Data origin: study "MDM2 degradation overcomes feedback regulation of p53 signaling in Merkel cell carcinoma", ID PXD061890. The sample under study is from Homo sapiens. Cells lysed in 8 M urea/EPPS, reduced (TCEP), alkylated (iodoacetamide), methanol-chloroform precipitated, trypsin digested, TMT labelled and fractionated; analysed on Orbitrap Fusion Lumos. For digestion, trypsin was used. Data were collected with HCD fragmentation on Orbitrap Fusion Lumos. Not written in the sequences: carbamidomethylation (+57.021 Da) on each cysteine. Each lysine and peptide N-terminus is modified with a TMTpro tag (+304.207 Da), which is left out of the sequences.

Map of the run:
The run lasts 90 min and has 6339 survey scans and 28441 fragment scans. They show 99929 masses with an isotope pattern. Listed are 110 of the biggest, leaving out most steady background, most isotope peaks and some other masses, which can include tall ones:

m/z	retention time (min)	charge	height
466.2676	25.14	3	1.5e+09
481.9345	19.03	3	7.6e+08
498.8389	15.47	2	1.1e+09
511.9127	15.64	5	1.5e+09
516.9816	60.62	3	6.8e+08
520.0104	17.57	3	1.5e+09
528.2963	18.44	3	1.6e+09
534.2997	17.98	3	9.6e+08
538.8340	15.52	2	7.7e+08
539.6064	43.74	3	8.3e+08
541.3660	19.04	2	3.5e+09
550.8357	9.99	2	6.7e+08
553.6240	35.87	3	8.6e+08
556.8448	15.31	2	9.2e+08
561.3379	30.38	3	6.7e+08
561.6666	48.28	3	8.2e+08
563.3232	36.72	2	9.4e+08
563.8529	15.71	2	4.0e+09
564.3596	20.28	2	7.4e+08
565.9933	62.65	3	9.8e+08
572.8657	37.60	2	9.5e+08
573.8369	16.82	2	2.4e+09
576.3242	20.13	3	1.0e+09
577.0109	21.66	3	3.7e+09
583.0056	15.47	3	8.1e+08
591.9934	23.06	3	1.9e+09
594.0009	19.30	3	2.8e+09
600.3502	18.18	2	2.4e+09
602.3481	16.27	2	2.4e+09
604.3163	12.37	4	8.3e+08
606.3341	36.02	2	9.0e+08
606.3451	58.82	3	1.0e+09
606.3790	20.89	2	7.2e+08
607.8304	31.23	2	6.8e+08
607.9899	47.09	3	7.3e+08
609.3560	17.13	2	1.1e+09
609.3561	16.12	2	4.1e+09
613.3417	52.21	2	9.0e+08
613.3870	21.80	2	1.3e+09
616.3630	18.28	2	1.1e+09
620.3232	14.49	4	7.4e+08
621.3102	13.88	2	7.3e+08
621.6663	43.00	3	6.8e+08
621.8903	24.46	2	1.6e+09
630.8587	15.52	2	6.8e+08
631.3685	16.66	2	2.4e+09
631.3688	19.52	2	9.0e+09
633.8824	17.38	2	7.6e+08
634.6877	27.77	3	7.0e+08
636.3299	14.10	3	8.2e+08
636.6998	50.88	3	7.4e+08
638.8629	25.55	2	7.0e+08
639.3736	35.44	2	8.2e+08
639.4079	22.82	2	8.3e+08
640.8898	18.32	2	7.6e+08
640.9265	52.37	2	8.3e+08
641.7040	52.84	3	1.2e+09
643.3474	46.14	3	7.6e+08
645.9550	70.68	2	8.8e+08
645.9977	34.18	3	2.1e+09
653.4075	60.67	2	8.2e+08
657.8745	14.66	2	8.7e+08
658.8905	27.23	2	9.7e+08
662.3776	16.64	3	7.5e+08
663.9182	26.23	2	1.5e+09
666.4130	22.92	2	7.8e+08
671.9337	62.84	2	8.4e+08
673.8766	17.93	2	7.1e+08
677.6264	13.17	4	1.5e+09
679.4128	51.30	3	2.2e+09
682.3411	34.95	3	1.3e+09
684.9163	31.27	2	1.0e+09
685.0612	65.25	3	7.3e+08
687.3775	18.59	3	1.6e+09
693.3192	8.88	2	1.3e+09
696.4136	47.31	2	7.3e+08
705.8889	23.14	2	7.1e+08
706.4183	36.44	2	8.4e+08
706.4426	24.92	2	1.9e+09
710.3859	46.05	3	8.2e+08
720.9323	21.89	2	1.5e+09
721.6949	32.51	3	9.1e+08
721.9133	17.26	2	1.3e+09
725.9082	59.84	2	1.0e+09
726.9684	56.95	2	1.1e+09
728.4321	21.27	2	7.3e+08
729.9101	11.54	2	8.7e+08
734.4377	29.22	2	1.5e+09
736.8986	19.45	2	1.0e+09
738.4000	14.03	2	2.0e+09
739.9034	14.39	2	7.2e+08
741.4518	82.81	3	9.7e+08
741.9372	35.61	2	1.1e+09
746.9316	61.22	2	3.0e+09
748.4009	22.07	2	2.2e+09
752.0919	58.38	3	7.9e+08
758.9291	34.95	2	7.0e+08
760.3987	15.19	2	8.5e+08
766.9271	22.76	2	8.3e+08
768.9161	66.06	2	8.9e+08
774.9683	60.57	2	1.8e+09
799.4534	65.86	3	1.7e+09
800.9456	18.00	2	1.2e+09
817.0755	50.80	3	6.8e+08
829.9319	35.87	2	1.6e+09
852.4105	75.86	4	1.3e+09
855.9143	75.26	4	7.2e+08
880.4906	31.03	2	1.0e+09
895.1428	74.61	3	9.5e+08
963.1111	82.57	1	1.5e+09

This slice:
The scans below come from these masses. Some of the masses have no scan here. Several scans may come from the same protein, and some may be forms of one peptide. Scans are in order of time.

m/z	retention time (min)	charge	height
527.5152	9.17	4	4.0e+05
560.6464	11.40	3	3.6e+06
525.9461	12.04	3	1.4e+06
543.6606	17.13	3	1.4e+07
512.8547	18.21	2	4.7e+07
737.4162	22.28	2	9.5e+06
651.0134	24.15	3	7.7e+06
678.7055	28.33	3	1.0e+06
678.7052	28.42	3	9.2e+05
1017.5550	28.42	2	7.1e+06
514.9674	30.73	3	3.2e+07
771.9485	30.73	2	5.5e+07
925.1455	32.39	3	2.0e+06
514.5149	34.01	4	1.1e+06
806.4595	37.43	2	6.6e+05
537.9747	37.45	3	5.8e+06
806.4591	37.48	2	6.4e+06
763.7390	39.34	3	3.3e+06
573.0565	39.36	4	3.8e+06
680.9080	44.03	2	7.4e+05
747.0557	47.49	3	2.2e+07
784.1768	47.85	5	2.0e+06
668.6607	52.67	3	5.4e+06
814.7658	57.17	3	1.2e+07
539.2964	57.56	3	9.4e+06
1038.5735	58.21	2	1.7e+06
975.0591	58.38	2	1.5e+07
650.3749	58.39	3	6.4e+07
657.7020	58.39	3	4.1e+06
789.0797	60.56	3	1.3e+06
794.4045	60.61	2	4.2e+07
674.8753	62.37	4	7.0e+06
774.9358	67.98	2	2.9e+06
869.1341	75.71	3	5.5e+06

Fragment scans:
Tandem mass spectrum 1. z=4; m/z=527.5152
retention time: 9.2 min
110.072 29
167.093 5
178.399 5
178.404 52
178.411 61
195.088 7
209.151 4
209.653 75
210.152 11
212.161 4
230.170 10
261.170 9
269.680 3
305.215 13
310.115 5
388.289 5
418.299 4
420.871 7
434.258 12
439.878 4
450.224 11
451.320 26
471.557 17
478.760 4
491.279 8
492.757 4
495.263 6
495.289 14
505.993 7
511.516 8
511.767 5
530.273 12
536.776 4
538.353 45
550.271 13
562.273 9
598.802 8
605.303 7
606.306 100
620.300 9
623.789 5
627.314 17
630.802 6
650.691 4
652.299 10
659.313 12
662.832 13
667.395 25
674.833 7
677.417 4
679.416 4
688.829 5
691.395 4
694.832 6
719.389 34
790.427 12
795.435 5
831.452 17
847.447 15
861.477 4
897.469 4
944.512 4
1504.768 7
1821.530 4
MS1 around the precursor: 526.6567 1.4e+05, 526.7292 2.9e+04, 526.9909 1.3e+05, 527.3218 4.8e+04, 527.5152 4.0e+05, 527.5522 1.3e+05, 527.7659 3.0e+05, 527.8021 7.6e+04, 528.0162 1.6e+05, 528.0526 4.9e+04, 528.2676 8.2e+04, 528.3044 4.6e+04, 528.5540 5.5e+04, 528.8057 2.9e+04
Candidate peptides:
#1 EGDLAGHDM(ox)GHESK (confidence 99%)
Assignments: 451.320 [y_1], 538.353 [y_2], 269.680 [y_2(2+)], 667.395 [y_3], 861.477 [y_5], 562.273 [y_7(2+)], 630.802 [y_8(2+)], 420.871 [y_8(3+)], 659.313 [y_9(2+)], 439.878 [y_9(3+)], 694.832 [y_10(2+)], 434.258 [b_1], 491.279 [b_2], 606.306 [b_3], 719.389 [b_4], 790.427 [b_5], 847.447 [b_6], 492.757 [b_7(2+)], 550.271 [b_8(2+)], 623.789 [b_9(2+)], 652.299 [b_10(2+)], 261.170 [y_2-17(2+)], 944.512 [y_6-64], 530.273 [y_7-64(2+)], 598.802 [y_8-64(2+)], 627.314 [y_9-64(2+)], 662.832 [y_10-64(2+)], 691.395 [a_4], 511.516 [prec-64(4+)], 167.093 [int(GH-28)], 195.088 [int(GH)], 310.115 [int(GHD)], 110.072 [Imm-H], 305.215 [cleaved tag], 511.767 [prec-64(4+) M+1]

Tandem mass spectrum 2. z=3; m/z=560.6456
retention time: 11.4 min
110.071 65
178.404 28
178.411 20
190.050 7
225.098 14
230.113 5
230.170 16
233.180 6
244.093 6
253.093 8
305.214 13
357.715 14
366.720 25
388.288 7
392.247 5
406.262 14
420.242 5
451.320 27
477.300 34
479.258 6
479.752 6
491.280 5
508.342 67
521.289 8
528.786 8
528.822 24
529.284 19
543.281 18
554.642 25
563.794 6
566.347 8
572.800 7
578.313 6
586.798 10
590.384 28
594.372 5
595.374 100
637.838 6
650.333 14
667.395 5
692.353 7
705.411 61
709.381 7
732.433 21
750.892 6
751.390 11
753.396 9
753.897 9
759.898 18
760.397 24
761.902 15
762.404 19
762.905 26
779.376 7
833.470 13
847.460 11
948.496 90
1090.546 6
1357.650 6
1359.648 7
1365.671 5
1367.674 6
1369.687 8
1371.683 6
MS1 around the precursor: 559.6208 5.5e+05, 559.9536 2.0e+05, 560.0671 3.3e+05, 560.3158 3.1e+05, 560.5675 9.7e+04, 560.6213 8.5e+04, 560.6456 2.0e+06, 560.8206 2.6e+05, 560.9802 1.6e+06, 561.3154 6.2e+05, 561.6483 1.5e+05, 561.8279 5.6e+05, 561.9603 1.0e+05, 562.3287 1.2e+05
Candidate peptides:
#1 TALDQDHSGK (confidence 99%)
Assignments: 451.320 [y_1], 508.342 [y_2], 595.374 [y_3], 732.433 [y_4], 366.720 [y_4(2+)], 847.460 [y_5], 1090.546 [y_7], 637.838 [y_9(2+)], 406.262 [b_1], 477.300 [b_2], 590.384 [b_3], 705.411 [b_4], 833.470 [b_5], 948.496 [b_6], 543.281 [b_7(2+)], 586.798 [b_8(2+)], 357.715 [y_4-18(2+)], 479.258 [y_6-18(2+)], 479.752 [y_6-17(2+)], 554.642 [prec-18(3+)], 225.098 [int(HS)], 244.093 [int(DQ)], 253.093 [int(DH)], 110.071 [Imm-H], 305.214 [cleaved tag]

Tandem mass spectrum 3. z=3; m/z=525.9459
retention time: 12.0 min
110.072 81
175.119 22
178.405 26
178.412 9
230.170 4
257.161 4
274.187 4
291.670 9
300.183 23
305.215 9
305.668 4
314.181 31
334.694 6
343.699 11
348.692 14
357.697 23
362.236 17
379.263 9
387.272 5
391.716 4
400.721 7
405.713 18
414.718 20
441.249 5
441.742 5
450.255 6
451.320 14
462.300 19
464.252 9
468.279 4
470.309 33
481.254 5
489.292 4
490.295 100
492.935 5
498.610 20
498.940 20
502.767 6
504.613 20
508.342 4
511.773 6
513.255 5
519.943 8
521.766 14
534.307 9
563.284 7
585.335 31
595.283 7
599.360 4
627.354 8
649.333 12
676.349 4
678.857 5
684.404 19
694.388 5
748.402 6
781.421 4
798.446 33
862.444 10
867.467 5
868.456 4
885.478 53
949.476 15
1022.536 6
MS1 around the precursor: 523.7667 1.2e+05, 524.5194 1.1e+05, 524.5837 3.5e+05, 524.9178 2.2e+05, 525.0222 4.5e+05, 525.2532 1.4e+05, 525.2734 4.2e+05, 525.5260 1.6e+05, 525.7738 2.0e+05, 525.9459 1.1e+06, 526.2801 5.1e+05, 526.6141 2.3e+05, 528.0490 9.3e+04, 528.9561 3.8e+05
Candidate peptides:
#1 GQHSNVDM(ox)LVR (confidence 99%)
Assignments: 175.119 [y_1], 274.187 [y_2], 387.272 [y_3], 534.307 [y_4], 649.333 [y_5], 748.402 [y_6], 862.444 [y_7], 949.476 [y_8], 362.236 [b_1], 490.295 [b_2], 627.354 [b_3], 314.181 [b_3(2+)], 357.697 [b_4(2+)], 414.718 [b_5(2+)], 464.252 [b_6(2+)], 521.766 [b_7(2+)], 595.283 [b_8(2+)], 257.161 [y_2-17], 470.309 [y_4-64], 585.335 [y_5-64], 684.404 [y_6-64], 798.446 [y_7-64], 885.478 [y_8-64], 1022.536 [y_9-64], 305.668 [b_3-17(2+)], 348.692 [b_4-18(2+)], 405.713 [b_5-18(2+)], 513.255 [b_7-17(2+)], 462.300 [a_2], 599.360 [a_3], 504.613 [prec-64(3+)], 519.943 [prec-18(3+)], 110.072 [Imm-H], 305.215 [cleaved tag]

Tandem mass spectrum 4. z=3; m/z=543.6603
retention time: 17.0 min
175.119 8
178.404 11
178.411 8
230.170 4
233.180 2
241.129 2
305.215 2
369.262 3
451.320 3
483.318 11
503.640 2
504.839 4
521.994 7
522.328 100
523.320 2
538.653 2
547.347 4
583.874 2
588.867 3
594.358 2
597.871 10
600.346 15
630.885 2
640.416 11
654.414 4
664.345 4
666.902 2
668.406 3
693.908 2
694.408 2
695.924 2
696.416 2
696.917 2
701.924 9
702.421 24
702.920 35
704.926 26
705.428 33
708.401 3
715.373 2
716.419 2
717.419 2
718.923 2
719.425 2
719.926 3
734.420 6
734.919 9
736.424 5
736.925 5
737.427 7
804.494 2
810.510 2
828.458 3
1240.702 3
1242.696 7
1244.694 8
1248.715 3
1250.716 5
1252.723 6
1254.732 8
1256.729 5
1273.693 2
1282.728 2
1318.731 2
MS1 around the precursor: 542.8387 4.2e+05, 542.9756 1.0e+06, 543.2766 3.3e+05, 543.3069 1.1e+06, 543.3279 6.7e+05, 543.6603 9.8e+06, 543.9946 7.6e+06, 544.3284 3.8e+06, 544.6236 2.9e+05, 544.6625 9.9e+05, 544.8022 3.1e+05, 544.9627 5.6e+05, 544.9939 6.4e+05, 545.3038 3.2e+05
Candidate peptides:
#1 KLDQTIM(ox)R (confidence 90%)
Assignments: 175.119 [y_1], 664.345 [y_5], 369.262 [b_1(2+)], 483.318 [b_3(2+)], 547.347 [b_4(2+)], 597.871 [b_5(2+)], 654.414 [b_6(2+)], 600.346 [y_5-64], 715.373 [y_6-64], 828.458 [y_7-64], 588.867 [b_5-18(2+)], 718.923 [b_7-18(2+)], 719.425 [b_7-17(2+)], 522.328 [prec-64(3+)], 305.215 [cleaved tag], 719.926 [b_7-17(2+) M+1]

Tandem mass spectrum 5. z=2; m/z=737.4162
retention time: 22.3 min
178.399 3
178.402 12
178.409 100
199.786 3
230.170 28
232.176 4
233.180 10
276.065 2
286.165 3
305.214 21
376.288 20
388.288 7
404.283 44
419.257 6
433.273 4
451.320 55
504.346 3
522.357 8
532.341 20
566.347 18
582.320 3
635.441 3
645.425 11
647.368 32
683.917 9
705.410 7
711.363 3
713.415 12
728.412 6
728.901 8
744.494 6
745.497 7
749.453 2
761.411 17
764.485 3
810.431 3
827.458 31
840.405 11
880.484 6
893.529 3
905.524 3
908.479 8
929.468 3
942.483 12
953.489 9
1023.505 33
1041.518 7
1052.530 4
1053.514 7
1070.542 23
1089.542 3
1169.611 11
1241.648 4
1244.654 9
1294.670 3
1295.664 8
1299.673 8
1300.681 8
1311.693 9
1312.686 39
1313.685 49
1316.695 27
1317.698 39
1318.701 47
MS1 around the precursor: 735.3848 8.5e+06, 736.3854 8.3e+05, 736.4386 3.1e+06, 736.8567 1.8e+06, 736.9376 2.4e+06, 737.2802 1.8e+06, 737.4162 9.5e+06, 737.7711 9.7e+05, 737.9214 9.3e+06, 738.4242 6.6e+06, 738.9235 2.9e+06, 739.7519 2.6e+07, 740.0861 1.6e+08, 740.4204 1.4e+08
Candidate peptides:
#1 VQDNFDK (confidence 99%)
Assignments: 451.320 [y_1], 566.347 [y_2], 713.415 [y_3], 827.458 [y_4], 942.483 [y_5], 1070.542 [y_6], 404.283 [b_1], 532.341 [b_2], 647.368 [b_3], 761.411 [b_4], 908.479 [b_5], 1023.505 [b_6], 810.431 [y_4-17], 1052.530 [y_6-18], 1053.514 [y_6-17], 376.288 [a_1], 504.346 [a_2], 880.484 [a_5], 728.412 [prec-18(2+)], 728.901 [prec-17(2+)], 305.214 [cleaved tag]
Looks chimeric with: NYEEIAK, 2+, precursor 737.92. Ions: 522.357 [y_2], 582.320 [b_2], 635.441 [y_3], 711.363 [b_3], 764.485 [y_4], 840.405 [b_4], 893.529 [y_5], 953.489 [b_5]

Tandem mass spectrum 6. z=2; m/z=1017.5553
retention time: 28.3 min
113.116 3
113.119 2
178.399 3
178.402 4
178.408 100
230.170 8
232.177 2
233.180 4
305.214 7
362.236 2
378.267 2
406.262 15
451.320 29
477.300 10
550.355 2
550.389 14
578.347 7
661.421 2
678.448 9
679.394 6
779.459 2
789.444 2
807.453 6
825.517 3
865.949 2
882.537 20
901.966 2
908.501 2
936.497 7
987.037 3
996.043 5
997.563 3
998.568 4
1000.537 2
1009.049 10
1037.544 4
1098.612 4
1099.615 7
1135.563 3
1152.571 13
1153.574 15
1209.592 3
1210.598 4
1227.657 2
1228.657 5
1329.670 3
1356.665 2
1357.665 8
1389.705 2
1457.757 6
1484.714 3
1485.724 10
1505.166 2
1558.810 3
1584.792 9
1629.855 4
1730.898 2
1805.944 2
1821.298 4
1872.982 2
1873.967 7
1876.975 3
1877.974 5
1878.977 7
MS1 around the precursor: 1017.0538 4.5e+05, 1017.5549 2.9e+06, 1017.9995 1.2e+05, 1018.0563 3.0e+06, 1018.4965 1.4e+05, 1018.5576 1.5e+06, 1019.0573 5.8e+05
Candidate peptides:
#1 TATTQETDGFQVK (confidence 99%)
Assignments: 451.320 [y_1], 550.389 [y_2], 678.448 [y_3], 825.517 [y_4], 882.537 [y_5], 997.563 [y_6], 1098.612 [y_7], 1227.657 [y_8], 406.262 [b_1], 477.300 [b_2], 578.347 [b_3], 679.394 [b_4], 807.453 [b_5], 936.497 [b_6], 1037.544 [b_7], 1152.571 [b_8], 1209.592 [b_9], 1356.665 [b_10], 1484.714 [b_11], 661.421 [y_3-17], 789.444 [b_5-18], 378.267 [a_1], 550.355 [a_3], 779.459 [a_5], 908.501 [a_6], 1009.049 [prec-17(2+)], 305.214 [cleaved tag], 998.568 [y_6 M+1], 1153.574 [b_8 M+1], 1210.598 [b_9 M+1]

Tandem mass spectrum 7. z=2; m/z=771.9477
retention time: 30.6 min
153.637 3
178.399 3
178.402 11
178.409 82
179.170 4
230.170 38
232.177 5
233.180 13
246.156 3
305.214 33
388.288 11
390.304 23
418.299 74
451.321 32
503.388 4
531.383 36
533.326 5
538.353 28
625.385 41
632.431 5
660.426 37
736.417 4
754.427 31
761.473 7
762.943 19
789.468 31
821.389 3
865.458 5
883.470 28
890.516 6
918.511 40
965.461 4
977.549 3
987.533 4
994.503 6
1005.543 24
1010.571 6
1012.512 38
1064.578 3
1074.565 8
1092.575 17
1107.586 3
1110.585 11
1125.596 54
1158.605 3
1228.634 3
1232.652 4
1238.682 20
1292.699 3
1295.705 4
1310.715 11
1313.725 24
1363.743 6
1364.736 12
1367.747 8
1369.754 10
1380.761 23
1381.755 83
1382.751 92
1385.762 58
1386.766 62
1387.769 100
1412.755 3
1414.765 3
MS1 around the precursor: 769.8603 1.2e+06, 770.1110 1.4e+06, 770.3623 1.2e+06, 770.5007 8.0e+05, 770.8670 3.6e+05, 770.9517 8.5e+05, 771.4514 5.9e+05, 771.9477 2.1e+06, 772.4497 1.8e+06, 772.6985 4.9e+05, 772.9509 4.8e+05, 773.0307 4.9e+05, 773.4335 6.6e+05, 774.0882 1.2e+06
Candidate peptides:
#1 LLEEESSK (confidence 99%)
Assignments: 451.321 [y_1], 538.353 [y_2], 625.385 [y_3], 754.427 [y_4], 883.470 [y_5], 1012.512 [y_6], 1125.596 [y_7], 418.299 [b_1], 531.383 [b_2], 660.426 [b_3], 789.468 [b_4], 918.511 [b_5], 1005.543 [b_6], 1092.575 [b_7], 736.417 [y_4-18], 865.458 [y_5-18], 994.503 [y_6-18], 1107.586 [y_7-18], 987.533 [b_6-18], 1074.565 [b_7-18], 390.304 [a_1], 503.388 [a_2], 632.431 [a_3], 761.473 [a_4], 890.516 [a_5], 977.549 [a_6], 1064.578 [a_7], 762.943 [prec-18(2+)], 305.214 [cleaved tag]

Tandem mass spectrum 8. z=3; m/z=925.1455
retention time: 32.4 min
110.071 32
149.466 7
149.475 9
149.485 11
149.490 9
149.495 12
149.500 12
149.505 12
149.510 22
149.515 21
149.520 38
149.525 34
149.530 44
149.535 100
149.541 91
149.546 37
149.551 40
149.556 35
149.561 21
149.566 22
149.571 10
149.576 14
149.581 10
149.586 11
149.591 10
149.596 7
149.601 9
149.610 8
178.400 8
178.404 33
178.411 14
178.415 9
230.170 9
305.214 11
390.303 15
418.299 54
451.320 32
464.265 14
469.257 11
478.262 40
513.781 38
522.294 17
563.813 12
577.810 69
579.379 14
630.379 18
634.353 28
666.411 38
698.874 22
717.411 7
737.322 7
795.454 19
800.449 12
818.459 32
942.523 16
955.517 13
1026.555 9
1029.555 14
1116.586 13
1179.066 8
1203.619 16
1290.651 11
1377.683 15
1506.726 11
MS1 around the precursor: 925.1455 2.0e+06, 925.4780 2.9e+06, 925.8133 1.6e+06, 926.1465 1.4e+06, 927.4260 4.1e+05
Candidate peptides:
#1 IPDSTHAQLESSSSSFESQK (confidence 99%)
Assignments: 451.320 [y_1], 579.379 [y_2], 666.411 [y_3], 795.454 [y_4], 942.523 [y_5], 1029.555 [y_6], 1116.586 [y_7], 1203.619 [y_8], 1290.651 [y_9], 1377.683 [y_10], 1506.726 [y_11], 418.299 [b_1], 630.379 [b_3], 717.411 [b_4], 818.459 [b_5], 955.517 [b_6], 478.262 [b_6(2+)], 1026.555 [b_7], 513.781 [b_7(2+)], 577.810 [b_8(2+)], 634.353 [b_9(2+)], 698.874 [b_10(2+)], 800.449 [b_5-18], 469.257 [b_6-18(2+)], 390.303 [a_1], 110.071 [Imm-H], 305.214 [cleaved tag]

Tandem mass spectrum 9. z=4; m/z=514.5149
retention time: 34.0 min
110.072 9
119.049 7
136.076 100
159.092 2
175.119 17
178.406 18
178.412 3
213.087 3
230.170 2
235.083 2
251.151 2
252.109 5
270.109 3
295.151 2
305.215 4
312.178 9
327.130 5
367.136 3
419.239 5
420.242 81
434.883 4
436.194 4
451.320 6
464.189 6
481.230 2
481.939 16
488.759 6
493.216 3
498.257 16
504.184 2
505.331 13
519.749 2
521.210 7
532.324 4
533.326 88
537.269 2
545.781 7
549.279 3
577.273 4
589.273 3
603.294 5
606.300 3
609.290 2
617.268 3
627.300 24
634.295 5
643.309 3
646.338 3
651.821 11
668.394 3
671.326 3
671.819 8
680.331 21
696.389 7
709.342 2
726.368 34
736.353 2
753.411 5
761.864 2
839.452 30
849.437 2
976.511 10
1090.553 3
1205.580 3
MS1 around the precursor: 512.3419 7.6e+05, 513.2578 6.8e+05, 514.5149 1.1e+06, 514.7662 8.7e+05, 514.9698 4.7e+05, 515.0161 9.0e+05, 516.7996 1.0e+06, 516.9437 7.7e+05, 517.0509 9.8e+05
Candidate peptides:
#1 DLYGPDNHLVEWHR (confidence 99%)
Assignments: 175.119 [y_1], 312.178 [y_2], 498.257 [y_3], 627.300 [y_4], 726.368 [y_5], 839.452 [y_6], 976.511 [y_7], 488.759 [y_7(2+)], 1090.553 [y_8], 545.781 [y_8(2+)], 1205.580 [y_9], 603.294 [y_9(2+)], 651.821 [y_10(2+)], 434.883 [y_10(3+)], 680.331 [y_11(2+)], 761.864 [y_12(2+)], 420.242 [b_1], 533.326 [b_2], 696.389 [b_3], 753.411 [b_4], 295.151 [y_2-17], 481.230 [y_3-17], 609.290 [y_4-18], 709.342 [y_5-17], 537.269 [y_8-17(2+)], 643.309 [y_10-17(2+)], 671.326 [y_11-18(2+)], 671.819 [y_11-17(2+)], 505.331 [a_2], 668.394 [a_3], 213.087 [int(PD)], 251.151 [int(HL)], 252.109 [int(NH)], 270.109 [int(GPD)], 327.130 [int(PDN)], 367.136 [int(DNH)], 464.189 [int(PDNH)], 577.273 [int(PDNHL)], 110.072 [Imm-H], 136.076 [Imm-Y], 159.092 [Imm-W], 305.215 [cleaved tag]

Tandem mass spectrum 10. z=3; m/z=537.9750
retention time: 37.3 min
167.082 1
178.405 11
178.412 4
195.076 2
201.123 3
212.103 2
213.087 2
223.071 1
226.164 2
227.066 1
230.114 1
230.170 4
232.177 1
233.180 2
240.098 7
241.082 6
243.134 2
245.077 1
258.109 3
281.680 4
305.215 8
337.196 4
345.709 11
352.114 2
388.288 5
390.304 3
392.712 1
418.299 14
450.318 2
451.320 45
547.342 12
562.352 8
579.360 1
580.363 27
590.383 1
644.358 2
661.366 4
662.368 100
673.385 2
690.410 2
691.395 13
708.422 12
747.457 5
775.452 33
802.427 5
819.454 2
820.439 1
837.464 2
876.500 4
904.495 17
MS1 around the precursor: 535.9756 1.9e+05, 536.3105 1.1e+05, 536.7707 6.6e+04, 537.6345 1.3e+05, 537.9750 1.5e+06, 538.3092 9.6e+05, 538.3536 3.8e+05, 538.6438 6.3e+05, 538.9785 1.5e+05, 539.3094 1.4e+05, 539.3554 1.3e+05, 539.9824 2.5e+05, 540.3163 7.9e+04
Candidate peptides:
#1 LEDLEQEK (confidence 99%)
Assignments: 451.320 [y_1], 226.164 [y_1(2+)], 580.363 [y_2], 708.422 [y_3], 837.464 [y_4], 418.299 [b_1], 547.342 [b_2], 662.368 [b_3], 775.452 [b_4], 904.495 [b_5], 562.352 [y_2-18], 281.680 [y_2-18(2+)], 690.410 [y_3-18], 691.395 [y_3-17], 345.709 [y_3-18(2+)], 819.454 [y_4-18], 820.439 [y_4-17], 644.358 [b_3-18], 390.304 [a_1], 747.457 [a_4], 876.500 [a_5], 227.066 [int(ED-18)], 230.114 [int(EQ-28)], 240.098 [int(EQ-18)], 243.134 [int(LE)], 245.077 [int(ED)], 258.109 [int(EQ)], 305.215 [cleaved tag]

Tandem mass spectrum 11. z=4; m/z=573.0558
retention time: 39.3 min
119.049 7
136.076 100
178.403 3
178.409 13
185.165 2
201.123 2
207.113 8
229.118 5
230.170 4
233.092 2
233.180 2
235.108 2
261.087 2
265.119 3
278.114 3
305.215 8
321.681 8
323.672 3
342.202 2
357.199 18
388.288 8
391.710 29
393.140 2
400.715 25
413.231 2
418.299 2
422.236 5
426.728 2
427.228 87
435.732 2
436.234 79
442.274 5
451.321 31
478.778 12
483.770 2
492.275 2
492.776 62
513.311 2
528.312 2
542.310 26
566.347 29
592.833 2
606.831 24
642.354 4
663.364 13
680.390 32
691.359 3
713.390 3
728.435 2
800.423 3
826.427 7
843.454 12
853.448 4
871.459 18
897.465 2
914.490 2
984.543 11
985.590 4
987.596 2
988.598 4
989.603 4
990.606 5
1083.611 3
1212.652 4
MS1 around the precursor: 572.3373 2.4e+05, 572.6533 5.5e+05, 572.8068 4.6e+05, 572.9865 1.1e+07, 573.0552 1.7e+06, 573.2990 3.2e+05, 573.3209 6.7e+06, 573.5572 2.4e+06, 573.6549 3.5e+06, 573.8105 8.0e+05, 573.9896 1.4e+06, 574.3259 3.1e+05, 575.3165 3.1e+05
Candidate peptides:
#1 HAEASAIVEYAYNDK (confidence 99%)
Assignments: 451.321 [y_1], 566.347 [y_2], 680.390 [y_3], 843.454 [y_4], 914.490 [y_5], 442.274 [b_1], 513.311 [b_2], 642.354 [b_3], 321.681 [b_3(2+)], 713.390 [b_4], 357.199 [b_4(2+)], 800.423 [b_5], 400.715 [b_5(2+)], 871.459 [b_6], 436.234 [b_6(2+)], 984.543 [b_7], 492.776 [b_7(2+)], 1083.611 [b_8], 542.310 [b_8(2+)], 1212.652 [b_9], 606.831 [b_9(2+)], 663.364 [y_3-17], 826.427 [y_4-17], 897.465 [y_5-17], 391.710 [b_5-18(2+)], 853.448 [b_6-18], 427.228 [b_6-18(2+)], 483.770 [b_7-18(2+)], 201.123 [int(VE-28)], 207.113 [int(YA-28)], 229.118 [int(VE)], 235.108 [int(YA)], 278.114 [int(YN)], 342.202 [int(IVE)], 393.140 [int(YND)], 136.076 [Imm-Y], 305.215 [cleaved tag]

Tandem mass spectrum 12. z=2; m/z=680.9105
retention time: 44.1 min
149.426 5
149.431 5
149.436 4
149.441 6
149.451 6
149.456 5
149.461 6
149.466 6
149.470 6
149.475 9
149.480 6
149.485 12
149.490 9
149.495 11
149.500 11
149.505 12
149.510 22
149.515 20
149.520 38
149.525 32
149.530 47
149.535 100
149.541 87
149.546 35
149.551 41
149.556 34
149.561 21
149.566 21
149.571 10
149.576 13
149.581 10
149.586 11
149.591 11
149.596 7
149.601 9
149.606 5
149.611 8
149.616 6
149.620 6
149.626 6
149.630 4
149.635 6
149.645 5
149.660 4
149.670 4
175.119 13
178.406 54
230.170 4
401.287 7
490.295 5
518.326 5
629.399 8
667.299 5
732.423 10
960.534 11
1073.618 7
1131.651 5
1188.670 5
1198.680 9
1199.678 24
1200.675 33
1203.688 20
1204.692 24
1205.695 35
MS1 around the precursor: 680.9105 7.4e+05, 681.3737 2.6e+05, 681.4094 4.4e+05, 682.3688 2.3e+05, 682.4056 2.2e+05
Candidate peptides:
#1 GQLEVEIIR (confidence 90%)
Assignments: 175.119 [y_1], 401.287 [y_3], 629.399 [y_5], 490.295 [b_2], 732.423 [b_4], 960.534 [b_6], 1073.618 [b_7]

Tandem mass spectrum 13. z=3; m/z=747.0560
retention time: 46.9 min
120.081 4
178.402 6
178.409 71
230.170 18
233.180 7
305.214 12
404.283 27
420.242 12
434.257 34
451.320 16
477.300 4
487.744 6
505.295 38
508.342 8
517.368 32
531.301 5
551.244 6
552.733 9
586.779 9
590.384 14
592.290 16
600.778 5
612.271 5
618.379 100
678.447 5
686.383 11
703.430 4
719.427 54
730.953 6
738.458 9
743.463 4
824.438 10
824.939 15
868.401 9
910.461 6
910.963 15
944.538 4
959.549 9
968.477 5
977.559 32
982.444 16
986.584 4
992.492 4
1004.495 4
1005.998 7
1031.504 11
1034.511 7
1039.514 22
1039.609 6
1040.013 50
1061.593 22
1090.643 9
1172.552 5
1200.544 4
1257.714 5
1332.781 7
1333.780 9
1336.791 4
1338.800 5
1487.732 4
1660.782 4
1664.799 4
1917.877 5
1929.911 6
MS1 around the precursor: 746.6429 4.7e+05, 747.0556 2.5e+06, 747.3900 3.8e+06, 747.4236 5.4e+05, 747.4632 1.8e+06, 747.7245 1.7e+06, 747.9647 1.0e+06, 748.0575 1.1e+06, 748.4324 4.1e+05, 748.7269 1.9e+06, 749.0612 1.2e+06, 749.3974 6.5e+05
Candidate peptides: unknown

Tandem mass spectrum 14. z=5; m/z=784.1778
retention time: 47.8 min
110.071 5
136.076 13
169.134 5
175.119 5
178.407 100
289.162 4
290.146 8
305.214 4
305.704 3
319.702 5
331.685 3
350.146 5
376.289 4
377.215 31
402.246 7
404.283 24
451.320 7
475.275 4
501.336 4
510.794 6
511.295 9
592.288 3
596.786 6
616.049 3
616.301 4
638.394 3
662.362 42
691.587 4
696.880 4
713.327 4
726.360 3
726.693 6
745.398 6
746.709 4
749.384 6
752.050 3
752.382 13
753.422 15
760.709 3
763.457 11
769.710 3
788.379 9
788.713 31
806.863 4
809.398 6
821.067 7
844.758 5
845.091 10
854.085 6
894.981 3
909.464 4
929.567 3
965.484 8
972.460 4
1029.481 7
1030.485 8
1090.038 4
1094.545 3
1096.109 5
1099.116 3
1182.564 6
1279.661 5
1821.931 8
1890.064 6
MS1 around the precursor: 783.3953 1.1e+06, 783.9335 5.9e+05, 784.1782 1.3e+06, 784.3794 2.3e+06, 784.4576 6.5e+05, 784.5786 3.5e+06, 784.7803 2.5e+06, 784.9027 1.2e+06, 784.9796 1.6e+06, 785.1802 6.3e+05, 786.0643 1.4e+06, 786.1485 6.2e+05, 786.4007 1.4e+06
Candidate peptides:
#1 VPHDPVALEEHFRDDDEGPVSNQGYM(ox)PYLNR (confidence 99%)
Assignments: 175.119 [y_1], 289.162 [y_2], 402.246 [y_3], 662.362 [y_5], 331.685 [y_5(2+)], 809.398 [y_6], 972.460 [y_7], 1029.481 [y_8], 404.283 [b_1], 501.336 [b_2], 638.394 [b_3], 319.702 [b_3(2+)], 753.422 [b_4], 377.215 [b_4(2+)], 475.275 [b_6(2+)], 510.794 [b_7(2+)], 726.360 [b_16(3+)], 788.379 [b_18(3+)], 745.398 [y_6-64], 965.484 [y_8-64], 376.289 [a_1], 350.146 [int(PHD)], 110.071 [Imm-H], 136.076 [Imm-Y], 305.214 [cleaved tag], 726.693 [b_16(3+) M+1], 1030.485 [y_8 M+1]

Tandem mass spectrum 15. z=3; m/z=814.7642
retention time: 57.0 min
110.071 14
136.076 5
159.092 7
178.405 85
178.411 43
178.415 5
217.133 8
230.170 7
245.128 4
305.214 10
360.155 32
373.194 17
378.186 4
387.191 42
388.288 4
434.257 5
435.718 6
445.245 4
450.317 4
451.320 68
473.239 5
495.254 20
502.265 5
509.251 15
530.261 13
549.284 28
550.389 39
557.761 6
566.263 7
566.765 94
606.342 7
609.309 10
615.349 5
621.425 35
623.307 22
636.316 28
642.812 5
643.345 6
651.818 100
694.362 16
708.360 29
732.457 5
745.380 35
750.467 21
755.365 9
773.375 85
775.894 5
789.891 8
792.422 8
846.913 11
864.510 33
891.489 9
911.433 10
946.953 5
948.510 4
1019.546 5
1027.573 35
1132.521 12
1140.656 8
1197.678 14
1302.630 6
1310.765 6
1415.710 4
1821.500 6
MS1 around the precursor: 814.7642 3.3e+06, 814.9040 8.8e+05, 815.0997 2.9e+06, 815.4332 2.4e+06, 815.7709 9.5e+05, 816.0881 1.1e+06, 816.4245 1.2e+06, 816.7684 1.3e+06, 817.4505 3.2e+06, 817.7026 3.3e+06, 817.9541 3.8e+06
Candidate peptides:
#1 EDSHPFDLGLYNEAVK (confidence 99%)
Assignments: 451.320 [y_1], 550.389 [y_2], 621.425 [y_3], 750.467 [y_4], 864.510 [y_5], 1027.573 [y_6], 1140.656 [y_7], 1197.678 [y_8], 1310.765 [y_9], 434.257 [b_1], 549.284 [b_2], 636.316 [b_3], 773.375 [b_4], 387.191 [b_4(2+)], 435.718 [b_5(2+)], 509.251 [b_6(2+)], 1132.521 [b_7], 566.765 [b_7(2+)], 623.307 [b_8(2+)], 1302.630 [b_9], 651.818 [b_9(2+)], 1415.710 [b_10], 708.360 [b_10(2+)], 789.891 [b_11(2+)], 846.913 [b_12(2+)], 911.433 [b_13(2+)], 946.953 [b_14(2+)], 732.457 [y_4-18], 755.365 [b_4-18], 378.186 [b_4-18(2+)], 557.761 [b_7-18(2+)], 642.812 [b_9-18(2+)], 745.380 [a_4], 217.133 [int(PF-28)], 245.128 [int(PF)], 360.155 [int(PFD)], 473.239 [int(PFDL)], 530.261 [int(PFDLG)], 643.345 [int(PFDLGL)], 110.071 [Imm-H], 136.076 [Imm-Y], 305.214 [cleaved tag]

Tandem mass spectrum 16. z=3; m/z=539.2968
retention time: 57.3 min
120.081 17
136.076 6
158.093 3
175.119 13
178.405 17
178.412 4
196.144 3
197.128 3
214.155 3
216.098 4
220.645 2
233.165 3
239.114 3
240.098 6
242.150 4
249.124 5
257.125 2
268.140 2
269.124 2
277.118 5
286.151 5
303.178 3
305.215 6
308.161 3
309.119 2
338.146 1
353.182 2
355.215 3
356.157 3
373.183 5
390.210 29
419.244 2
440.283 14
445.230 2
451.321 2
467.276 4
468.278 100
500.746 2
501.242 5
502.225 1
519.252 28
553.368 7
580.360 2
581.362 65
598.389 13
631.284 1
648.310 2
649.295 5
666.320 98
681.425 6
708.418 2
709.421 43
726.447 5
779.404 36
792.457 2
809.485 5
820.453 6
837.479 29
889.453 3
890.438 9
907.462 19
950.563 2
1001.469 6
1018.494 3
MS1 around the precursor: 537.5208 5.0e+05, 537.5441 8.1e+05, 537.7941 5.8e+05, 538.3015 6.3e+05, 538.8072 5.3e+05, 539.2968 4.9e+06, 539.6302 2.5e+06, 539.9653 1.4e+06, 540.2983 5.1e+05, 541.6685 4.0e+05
Candidate peptides:
#1 YLQQIFESQR (confidence 99%)
Assignments: 175.119 [y_1], 303.178 [y_2], 390.210 [y_3], 519.252 [y_4], 666.320 [y_5], 779.404 [y_6], 907.462 [y_7], 468.278 [b_1], 581.362 [b_2], 709.421 [b_3], 837.479 [b_4], 950.563 [b_5], 158.093 [y_1-17], 286.151 [y_2-17], 373.183 [y_3-17], 501.242 [y_4-18], 502.225 [y_4-17], 648.310 [y_5-18], 649.295 [y_5-17], 889.453 [y_7-18], 890.438 [y_7-17], 445.230 [y_7-18(2+)], 1018.494 [y_8-17], 820.453 [b_4-17], 440.283 [a_1], 553.368 [a_2], 681.425 [a_3], 809.485 [a_4], 214.155 [int(LQ-28)], 216.098 [int(SQ)], 242.150 [int(LQ)], 249.124 [int(FE-28)], 257.125 [int(QQ)], 277.118 [int(FE)], 120.081 [Imm-F], 136.076 [Imm-Y], 305.215 [cleaved tag]

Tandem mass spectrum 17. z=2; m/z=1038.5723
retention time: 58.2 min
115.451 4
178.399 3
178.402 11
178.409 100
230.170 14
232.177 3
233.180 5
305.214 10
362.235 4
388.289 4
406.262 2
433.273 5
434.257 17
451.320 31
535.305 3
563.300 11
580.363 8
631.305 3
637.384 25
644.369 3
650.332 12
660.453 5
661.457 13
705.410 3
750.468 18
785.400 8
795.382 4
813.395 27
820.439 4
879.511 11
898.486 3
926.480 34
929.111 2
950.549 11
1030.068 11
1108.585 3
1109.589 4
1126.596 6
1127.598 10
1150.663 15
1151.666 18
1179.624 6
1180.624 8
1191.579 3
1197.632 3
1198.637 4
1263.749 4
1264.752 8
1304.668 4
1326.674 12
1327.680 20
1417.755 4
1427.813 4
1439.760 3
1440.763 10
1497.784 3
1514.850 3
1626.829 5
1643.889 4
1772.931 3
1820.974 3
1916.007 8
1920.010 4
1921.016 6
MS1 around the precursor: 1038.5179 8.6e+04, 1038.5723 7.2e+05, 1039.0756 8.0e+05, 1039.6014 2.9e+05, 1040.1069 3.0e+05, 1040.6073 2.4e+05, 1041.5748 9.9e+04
Candidate peptides:
#1 EESYILSAELGEK (confidence 99%)
Assignments: 451.320 [y_1], 580.363 [y_2], 637.384 [y_3], 750.468 [y_4], 879.511 [y_5], 950.549 [y_6], 1150.663 [y_8], 1263.749 [y_9], 434.257 [b_1], 563.300 [b_2], 650.332 [b_3], 813.395 [b_4], 926.480 [b_5], 1126.596 [b_7], 1197.632 [b_8], 1326.674 [b_9], 1439.760 [b_10], 795.382 [b_4-18], 1108.585 [b_7-18], 1179.624 [b_8-18], 406.262 [a_1], 535.305 [a_2], 785.400 [a_4], 898.486 [a_5], 1030.068 [prec-17(2+)], 305.214 [cleaved tag], 1151.666 [y_8 M+1], 1180.624 [b_8-18 M+1], 1198.637 [b_8 M+1]

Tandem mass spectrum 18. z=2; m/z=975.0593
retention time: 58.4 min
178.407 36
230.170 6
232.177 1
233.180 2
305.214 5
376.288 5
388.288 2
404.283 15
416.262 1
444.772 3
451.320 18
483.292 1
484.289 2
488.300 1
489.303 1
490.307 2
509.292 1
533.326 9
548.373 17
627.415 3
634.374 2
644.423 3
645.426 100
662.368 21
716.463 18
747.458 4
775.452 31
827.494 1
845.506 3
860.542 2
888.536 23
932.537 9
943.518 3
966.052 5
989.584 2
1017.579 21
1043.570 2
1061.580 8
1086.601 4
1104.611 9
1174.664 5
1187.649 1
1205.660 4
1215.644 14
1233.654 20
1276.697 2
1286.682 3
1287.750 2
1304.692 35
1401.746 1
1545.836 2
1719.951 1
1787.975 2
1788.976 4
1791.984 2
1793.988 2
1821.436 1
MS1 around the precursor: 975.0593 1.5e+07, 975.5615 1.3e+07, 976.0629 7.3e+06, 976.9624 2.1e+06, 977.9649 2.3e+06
Candidate peptides:
#1 VEELIESEAPPK (confidence 99%)
Assignments: 451.320 [y_1], 548.373 [y_2], 645.426 [y_3], 716.463 [y_4], 845.506 [y_5], 932.537 [y_6], 1061.580 [y_7], 1174.664 [y_8], 1287.750 [y_9], 1545.836 [y_11], 404.283 [b_1], 533.326 [b_2], 662.368 [b_3], 775.452 [b_4], 888.536 [b_5], 1017.579 [b_6], 1104.611 [b_7], 1233.654 [b_8], 1304.692 [b_9], 1401.746 [b_10], 627.415 [y_3-18], 827.494 [y_5-18], 1043.570 [y_7-18], 1086.601 [b_7-18], 1215.644 [b_8-18], 1286.682 [b_9-18], 376.288 [a_1], 634.374 [a_3], 747.458 [a_4], 860.542 [a_5], 989.584 [a_6], 1205.660 [a_8], 1276.697 [a_9], 966.052 [prec-18(2+)], 305.214 [cleaved tag]

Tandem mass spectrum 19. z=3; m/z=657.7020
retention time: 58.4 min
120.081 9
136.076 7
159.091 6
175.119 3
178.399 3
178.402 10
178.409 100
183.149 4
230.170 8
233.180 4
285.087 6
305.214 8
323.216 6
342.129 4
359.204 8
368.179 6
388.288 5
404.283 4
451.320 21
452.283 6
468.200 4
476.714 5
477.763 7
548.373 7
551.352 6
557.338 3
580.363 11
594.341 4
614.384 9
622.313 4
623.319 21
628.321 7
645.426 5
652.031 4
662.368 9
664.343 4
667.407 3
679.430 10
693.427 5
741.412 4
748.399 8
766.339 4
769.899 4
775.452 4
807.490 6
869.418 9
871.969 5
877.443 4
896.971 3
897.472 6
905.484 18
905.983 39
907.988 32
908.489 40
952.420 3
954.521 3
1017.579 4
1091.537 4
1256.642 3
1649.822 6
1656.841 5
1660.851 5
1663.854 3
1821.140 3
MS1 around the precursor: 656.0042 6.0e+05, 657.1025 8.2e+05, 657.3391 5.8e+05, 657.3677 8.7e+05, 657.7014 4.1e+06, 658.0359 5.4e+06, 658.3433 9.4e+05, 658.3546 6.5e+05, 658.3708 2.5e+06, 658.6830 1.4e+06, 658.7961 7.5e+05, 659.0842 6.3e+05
Candidate peptides:
#1 VEELIESEAPPK and a sodium ion in place of a proton (+21.982 Da), position not fixed by the fragments (confidence 40%)
#2 something unlisted (confidence 60%)
Assignments: 451.320 [y_1], 548.373 [y_2], 645.426 [y_3], 323.216 [y_3(2+)], 954.521 [y_6], 477.763 [y_6(2+)], 404.283 [b_1], 662.368 [b_3], 775.452 [b_4], 1017.579 [b_6], 652.031 [prec-17(3+)], 305.214 [cleaved tag]

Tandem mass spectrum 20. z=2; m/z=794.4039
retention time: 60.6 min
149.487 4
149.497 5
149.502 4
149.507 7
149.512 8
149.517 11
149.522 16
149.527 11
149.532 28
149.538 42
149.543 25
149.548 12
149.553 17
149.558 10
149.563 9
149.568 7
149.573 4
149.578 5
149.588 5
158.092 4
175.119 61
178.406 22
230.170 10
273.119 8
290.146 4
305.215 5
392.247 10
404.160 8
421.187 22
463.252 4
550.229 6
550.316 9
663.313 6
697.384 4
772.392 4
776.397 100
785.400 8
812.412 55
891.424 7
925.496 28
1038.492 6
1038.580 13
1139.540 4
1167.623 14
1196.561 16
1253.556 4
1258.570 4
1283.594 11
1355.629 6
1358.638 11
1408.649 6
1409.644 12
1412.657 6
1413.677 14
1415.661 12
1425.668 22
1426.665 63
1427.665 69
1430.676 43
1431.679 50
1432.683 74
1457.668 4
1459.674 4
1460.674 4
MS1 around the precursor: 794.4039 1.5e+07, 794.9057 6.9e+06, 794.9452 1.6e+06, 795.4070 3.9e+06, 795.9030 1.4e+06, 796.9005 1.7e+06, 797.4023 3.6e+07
Candidate peptides:
#1 SGTFDLLEMDR (confidence 99%)
Assignments: 175.119 [y_1], 290.146 [y_2], 421.187 [y_3], 550.229 [y_4], 663.313 [y_5], 776.397 [y_6], 891.424 [y_7], 1038.492 [y_8], 1139.540 [y_9], 1196.561 [y_10], 392.247 [b_1], 550.316 [b_3], 697.384 [b_4], 812.412 [b_5], 925.496 [b_6], 1038.580 [b_7], 1167.623 [b_8], 1413.677 [b_10], 158.092 [y_1-17], 273.119 [y_2-17], 404.160 [y_3-17], 785.400 [prec-18(2+)], 305.215 [cleaved tag]

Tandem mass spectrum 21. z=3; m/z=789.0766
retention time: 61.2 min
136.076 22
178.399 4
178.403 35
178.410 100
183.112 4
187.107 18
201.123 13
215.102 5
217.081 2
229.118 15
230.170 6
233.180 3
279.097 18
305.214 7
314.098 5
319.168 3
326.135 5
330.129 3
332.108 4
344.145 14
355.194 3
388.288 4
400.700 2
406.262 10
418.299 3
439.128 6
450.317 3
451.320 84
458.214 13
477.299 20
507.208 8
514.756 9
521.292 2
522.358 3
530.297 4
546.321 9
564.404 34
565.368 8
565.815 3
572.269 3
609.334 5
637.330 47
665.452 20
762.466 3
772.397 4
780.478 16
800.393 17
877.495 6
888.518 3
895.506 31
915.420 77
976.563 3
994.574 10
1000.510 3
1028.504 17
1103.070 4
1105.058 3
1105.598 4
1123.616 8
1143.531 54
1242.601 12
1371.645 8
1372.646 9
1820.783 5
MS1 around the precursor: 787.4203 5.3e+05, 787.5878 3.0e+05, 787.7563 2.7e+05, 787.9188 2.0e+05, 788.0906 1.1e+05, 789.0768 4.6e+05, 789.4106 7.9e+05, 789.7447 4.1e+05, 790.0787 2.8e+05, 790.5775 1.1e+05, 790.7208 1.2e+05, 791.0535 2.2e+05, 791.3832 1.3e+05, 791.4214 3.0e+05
Candidate peptides:
#1 TACYDIDVEVDDTLK (confidence 99%)
Assignments: 451.320 [y_1], 564.404 [y_2], 665.452 [y_3], 780.478 [y_4], 895.506 [y_5], 994.574 [y_6], 1123.616 [y_7], 406.262 [b_1], 477.299 [b_2], 637.330 [b_3], 800.393 [b_4], 915.420 [b_5], 1028.504 [b_6], 1143.531 [b_7], 1242.601 [b_8], 1371.645 [b_9], 762.466 [y_4-18], 877.495 [y_5-18], 976.563 [y_6-18], 1105.598 [y_7-18], 609.334 [a_3], 772.397 [a_4], 1000.510 [a_6], 187.107 [int(DV-28)], 201.123 [int(DI-28)], 215.102 [int(DV)], 217.081 [int(DT)], 229.118 [int(DI)], 279.097 [int(YD)], 314.098 [int(DDT-18)], 330.129 [int(VDD)], 332.108 [int(DDT)], 344.145 [int(DID)], 439.128 [int(CYD)], 507.208 [int(YDID)], 136.076 [Imm-Y], 305.214 [cleaved tag], 1372.646 [b_9 M+1]

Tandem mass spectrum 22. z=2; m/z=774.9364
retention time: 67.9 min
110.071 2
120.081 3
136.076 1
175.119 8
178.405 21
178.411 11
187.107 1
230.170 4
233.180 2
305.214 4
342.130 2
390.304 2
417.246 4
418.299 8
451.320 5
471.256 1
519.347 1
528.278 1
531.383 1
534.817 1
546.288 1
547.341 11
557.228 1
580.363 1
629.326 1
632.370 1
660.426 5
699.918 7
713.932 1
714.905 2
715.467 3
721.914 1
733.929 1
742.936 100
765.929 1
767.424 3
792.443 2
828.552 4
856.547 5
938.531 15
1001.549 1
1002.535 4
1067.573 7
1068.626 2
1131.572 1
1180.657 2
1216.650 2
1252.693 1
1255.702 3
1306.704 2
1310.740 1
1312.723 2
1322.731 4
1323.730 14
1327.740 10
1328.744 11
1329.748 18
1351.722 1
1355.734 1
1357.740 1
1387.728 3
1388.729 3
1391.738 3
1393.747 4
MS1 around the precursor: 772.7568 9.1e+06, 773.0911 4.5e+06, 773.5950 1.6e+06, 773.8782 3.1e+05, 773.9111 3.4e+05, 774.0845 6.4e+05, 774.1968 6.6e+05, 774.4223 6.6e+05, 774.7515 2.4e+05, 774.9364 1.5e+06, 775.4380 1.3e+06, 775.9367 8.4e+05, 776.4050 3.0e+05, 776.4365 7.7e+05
Candidate peptides:
#1 LEPVIM(ox)ELER (confidence 90%)
Assignments: 175.119 [y_1], 417.246 [y_3], 546.288 [y_4], 1002.535 [y_8], 1131.572 [y_9], 418.299 [b_1], 547.341 [b_2], 856.547 [b_5], 528.278 [y_4-18], 629.326 [y_5-64], 938.531 [y_8-64], 1067.573 [y_9-64], 1068.626 [b_7-64], 390.304 [a_1], 519.347 [a_2], 828.552 [a_5], 742.936 [prec-64(2+)], 765.929 [prec-18(2+)], 305.214 [cleaved tag]

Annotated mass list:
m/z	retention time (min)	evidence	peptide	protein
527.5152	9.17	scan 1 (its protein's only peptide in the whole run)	EGDLAGHDM(ox)GHESK	DACH1 (rests on one peptide)
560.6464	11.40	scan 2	TALDQDHSGK	SWAP70
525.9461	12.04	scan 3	GQHSNVDM(ox)LVR	PANK4
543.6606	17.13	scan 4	KLDQTIM(ox)R	SMARCD1 (or a close relative)
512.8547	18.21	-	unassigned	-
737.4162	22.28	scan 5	VQDNFDK	SWAP70
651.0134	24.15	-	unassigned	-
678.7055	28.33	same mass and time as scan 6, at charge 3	TATTQETDGFQVK	SMARCD1
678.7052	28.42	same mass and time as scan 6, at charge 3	TATTQETDGFQVK	SMARCD1
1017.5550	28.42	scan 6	TATTQETDGFQVK	SMARCD1
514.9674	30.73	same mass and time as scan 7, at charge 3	LLEEESSK	SWAP70
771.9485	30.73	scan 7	LLEEESSK	SWAP70
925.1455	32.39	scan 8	IPDSTHAQLESSSSSFESQK	RIMS2
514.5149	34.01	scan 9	DLYGPDNHLVEWHR	SMARCD1 (or a close relative)
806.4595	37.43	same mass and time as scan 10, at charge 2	LEDLEQEK	DISC1
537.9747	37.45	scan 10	LEDLEQEK	DISC1
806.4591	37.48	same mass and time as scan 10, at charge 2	LEDLEQEK	DISC1
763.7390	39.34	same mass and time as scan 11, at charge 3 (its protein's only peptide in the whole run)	HAEASAIVEYAYNDK	PUM3 (rests on one peptide)
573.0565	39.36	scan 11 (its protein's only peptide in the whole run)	HAEASAIVEYAYNDK	PUM3 (rests on one peptide)
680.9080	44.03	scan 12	GQLEVEIIR	RIMS2
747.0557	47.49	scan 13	unassigned	-
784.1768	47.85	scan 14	VPHDPVALEEHFRDDDEGPVSNQGYM(ox)PYLNR	SWAP70
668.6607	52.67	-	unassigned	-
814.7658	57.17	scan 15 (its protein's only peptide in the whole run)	EDSHPFDLGLYNEAVK	RPA3 (rests on one peptide)
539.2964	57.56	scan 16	YLQQIFESQR	SMARCD1
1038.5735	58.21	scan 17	EESYILSAELGEK	DISC1
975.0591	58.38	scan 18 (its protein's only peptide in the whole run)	VEELIESEAPPK	ARK2N (rests on one peptide)
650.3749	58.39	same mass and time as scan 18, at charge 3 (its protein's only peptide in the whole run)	VEELIESEAPPK	ARK2N (rests on one peptide)
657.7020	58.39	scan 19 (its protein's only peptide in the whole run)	VEELIESEAPPK, carrying a sodium ion in place of a proton (+21.982 Da) at an undetermined site (only a guess)	ARK2N, if the peptide is right (rests on one peptide)
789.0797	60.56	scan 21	TACYDIDVEVDDTLK	SMARCD1
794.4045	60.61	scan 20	SGTFDLLEMDR	PANK4
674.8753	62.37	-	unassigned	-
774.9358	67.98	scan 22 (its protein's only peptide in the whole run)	LEPVIM(ox)ELER	PFKFB1 (or a close relative) (rests on one peptide)
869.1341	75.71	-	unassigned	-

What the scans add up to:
- Scans 2, 5, 7 and 14: 4 peptides of Switch-associated protein 70 (SWAP70, Q9UH65). These scans cover residues 17-26, 45-75, 81-87 and 453-460 of its 585 residues.
- Scans 3 and 20: 2 peptides of 4'-phosphopantetheine phosphatase (PANK4, Q9NVE7). These scans cover residues 245-255 and 404-414 of its 773 residues.
- Scans 4, 6, 9, 16 and 21: 5 peptides of SWI/SNF-related matrix-associated actin-dependent regulator of chromatin subfamily D member 1 (SMARCD1, Q96GM5). These scans cover residues 156-163, 247-273, 342-351 and 387-401 of its 515 residues. 2 of the peptides could also come from a close relative.
- Scans 8 and 12: 2 peptides of Regulating synaptic membrane exocytosis protein 2 (RIMS2, Q9UQ26). These scans cover residues 762-781 and 1270-1278 of its 1411 residues.
- Scans 10 and 17: 2 peptides of Disrupted in schizophrenia 1 protein (DISC1, Q9NRI5). These scans cover residues 380-387 and 769-781 of its 854 residues.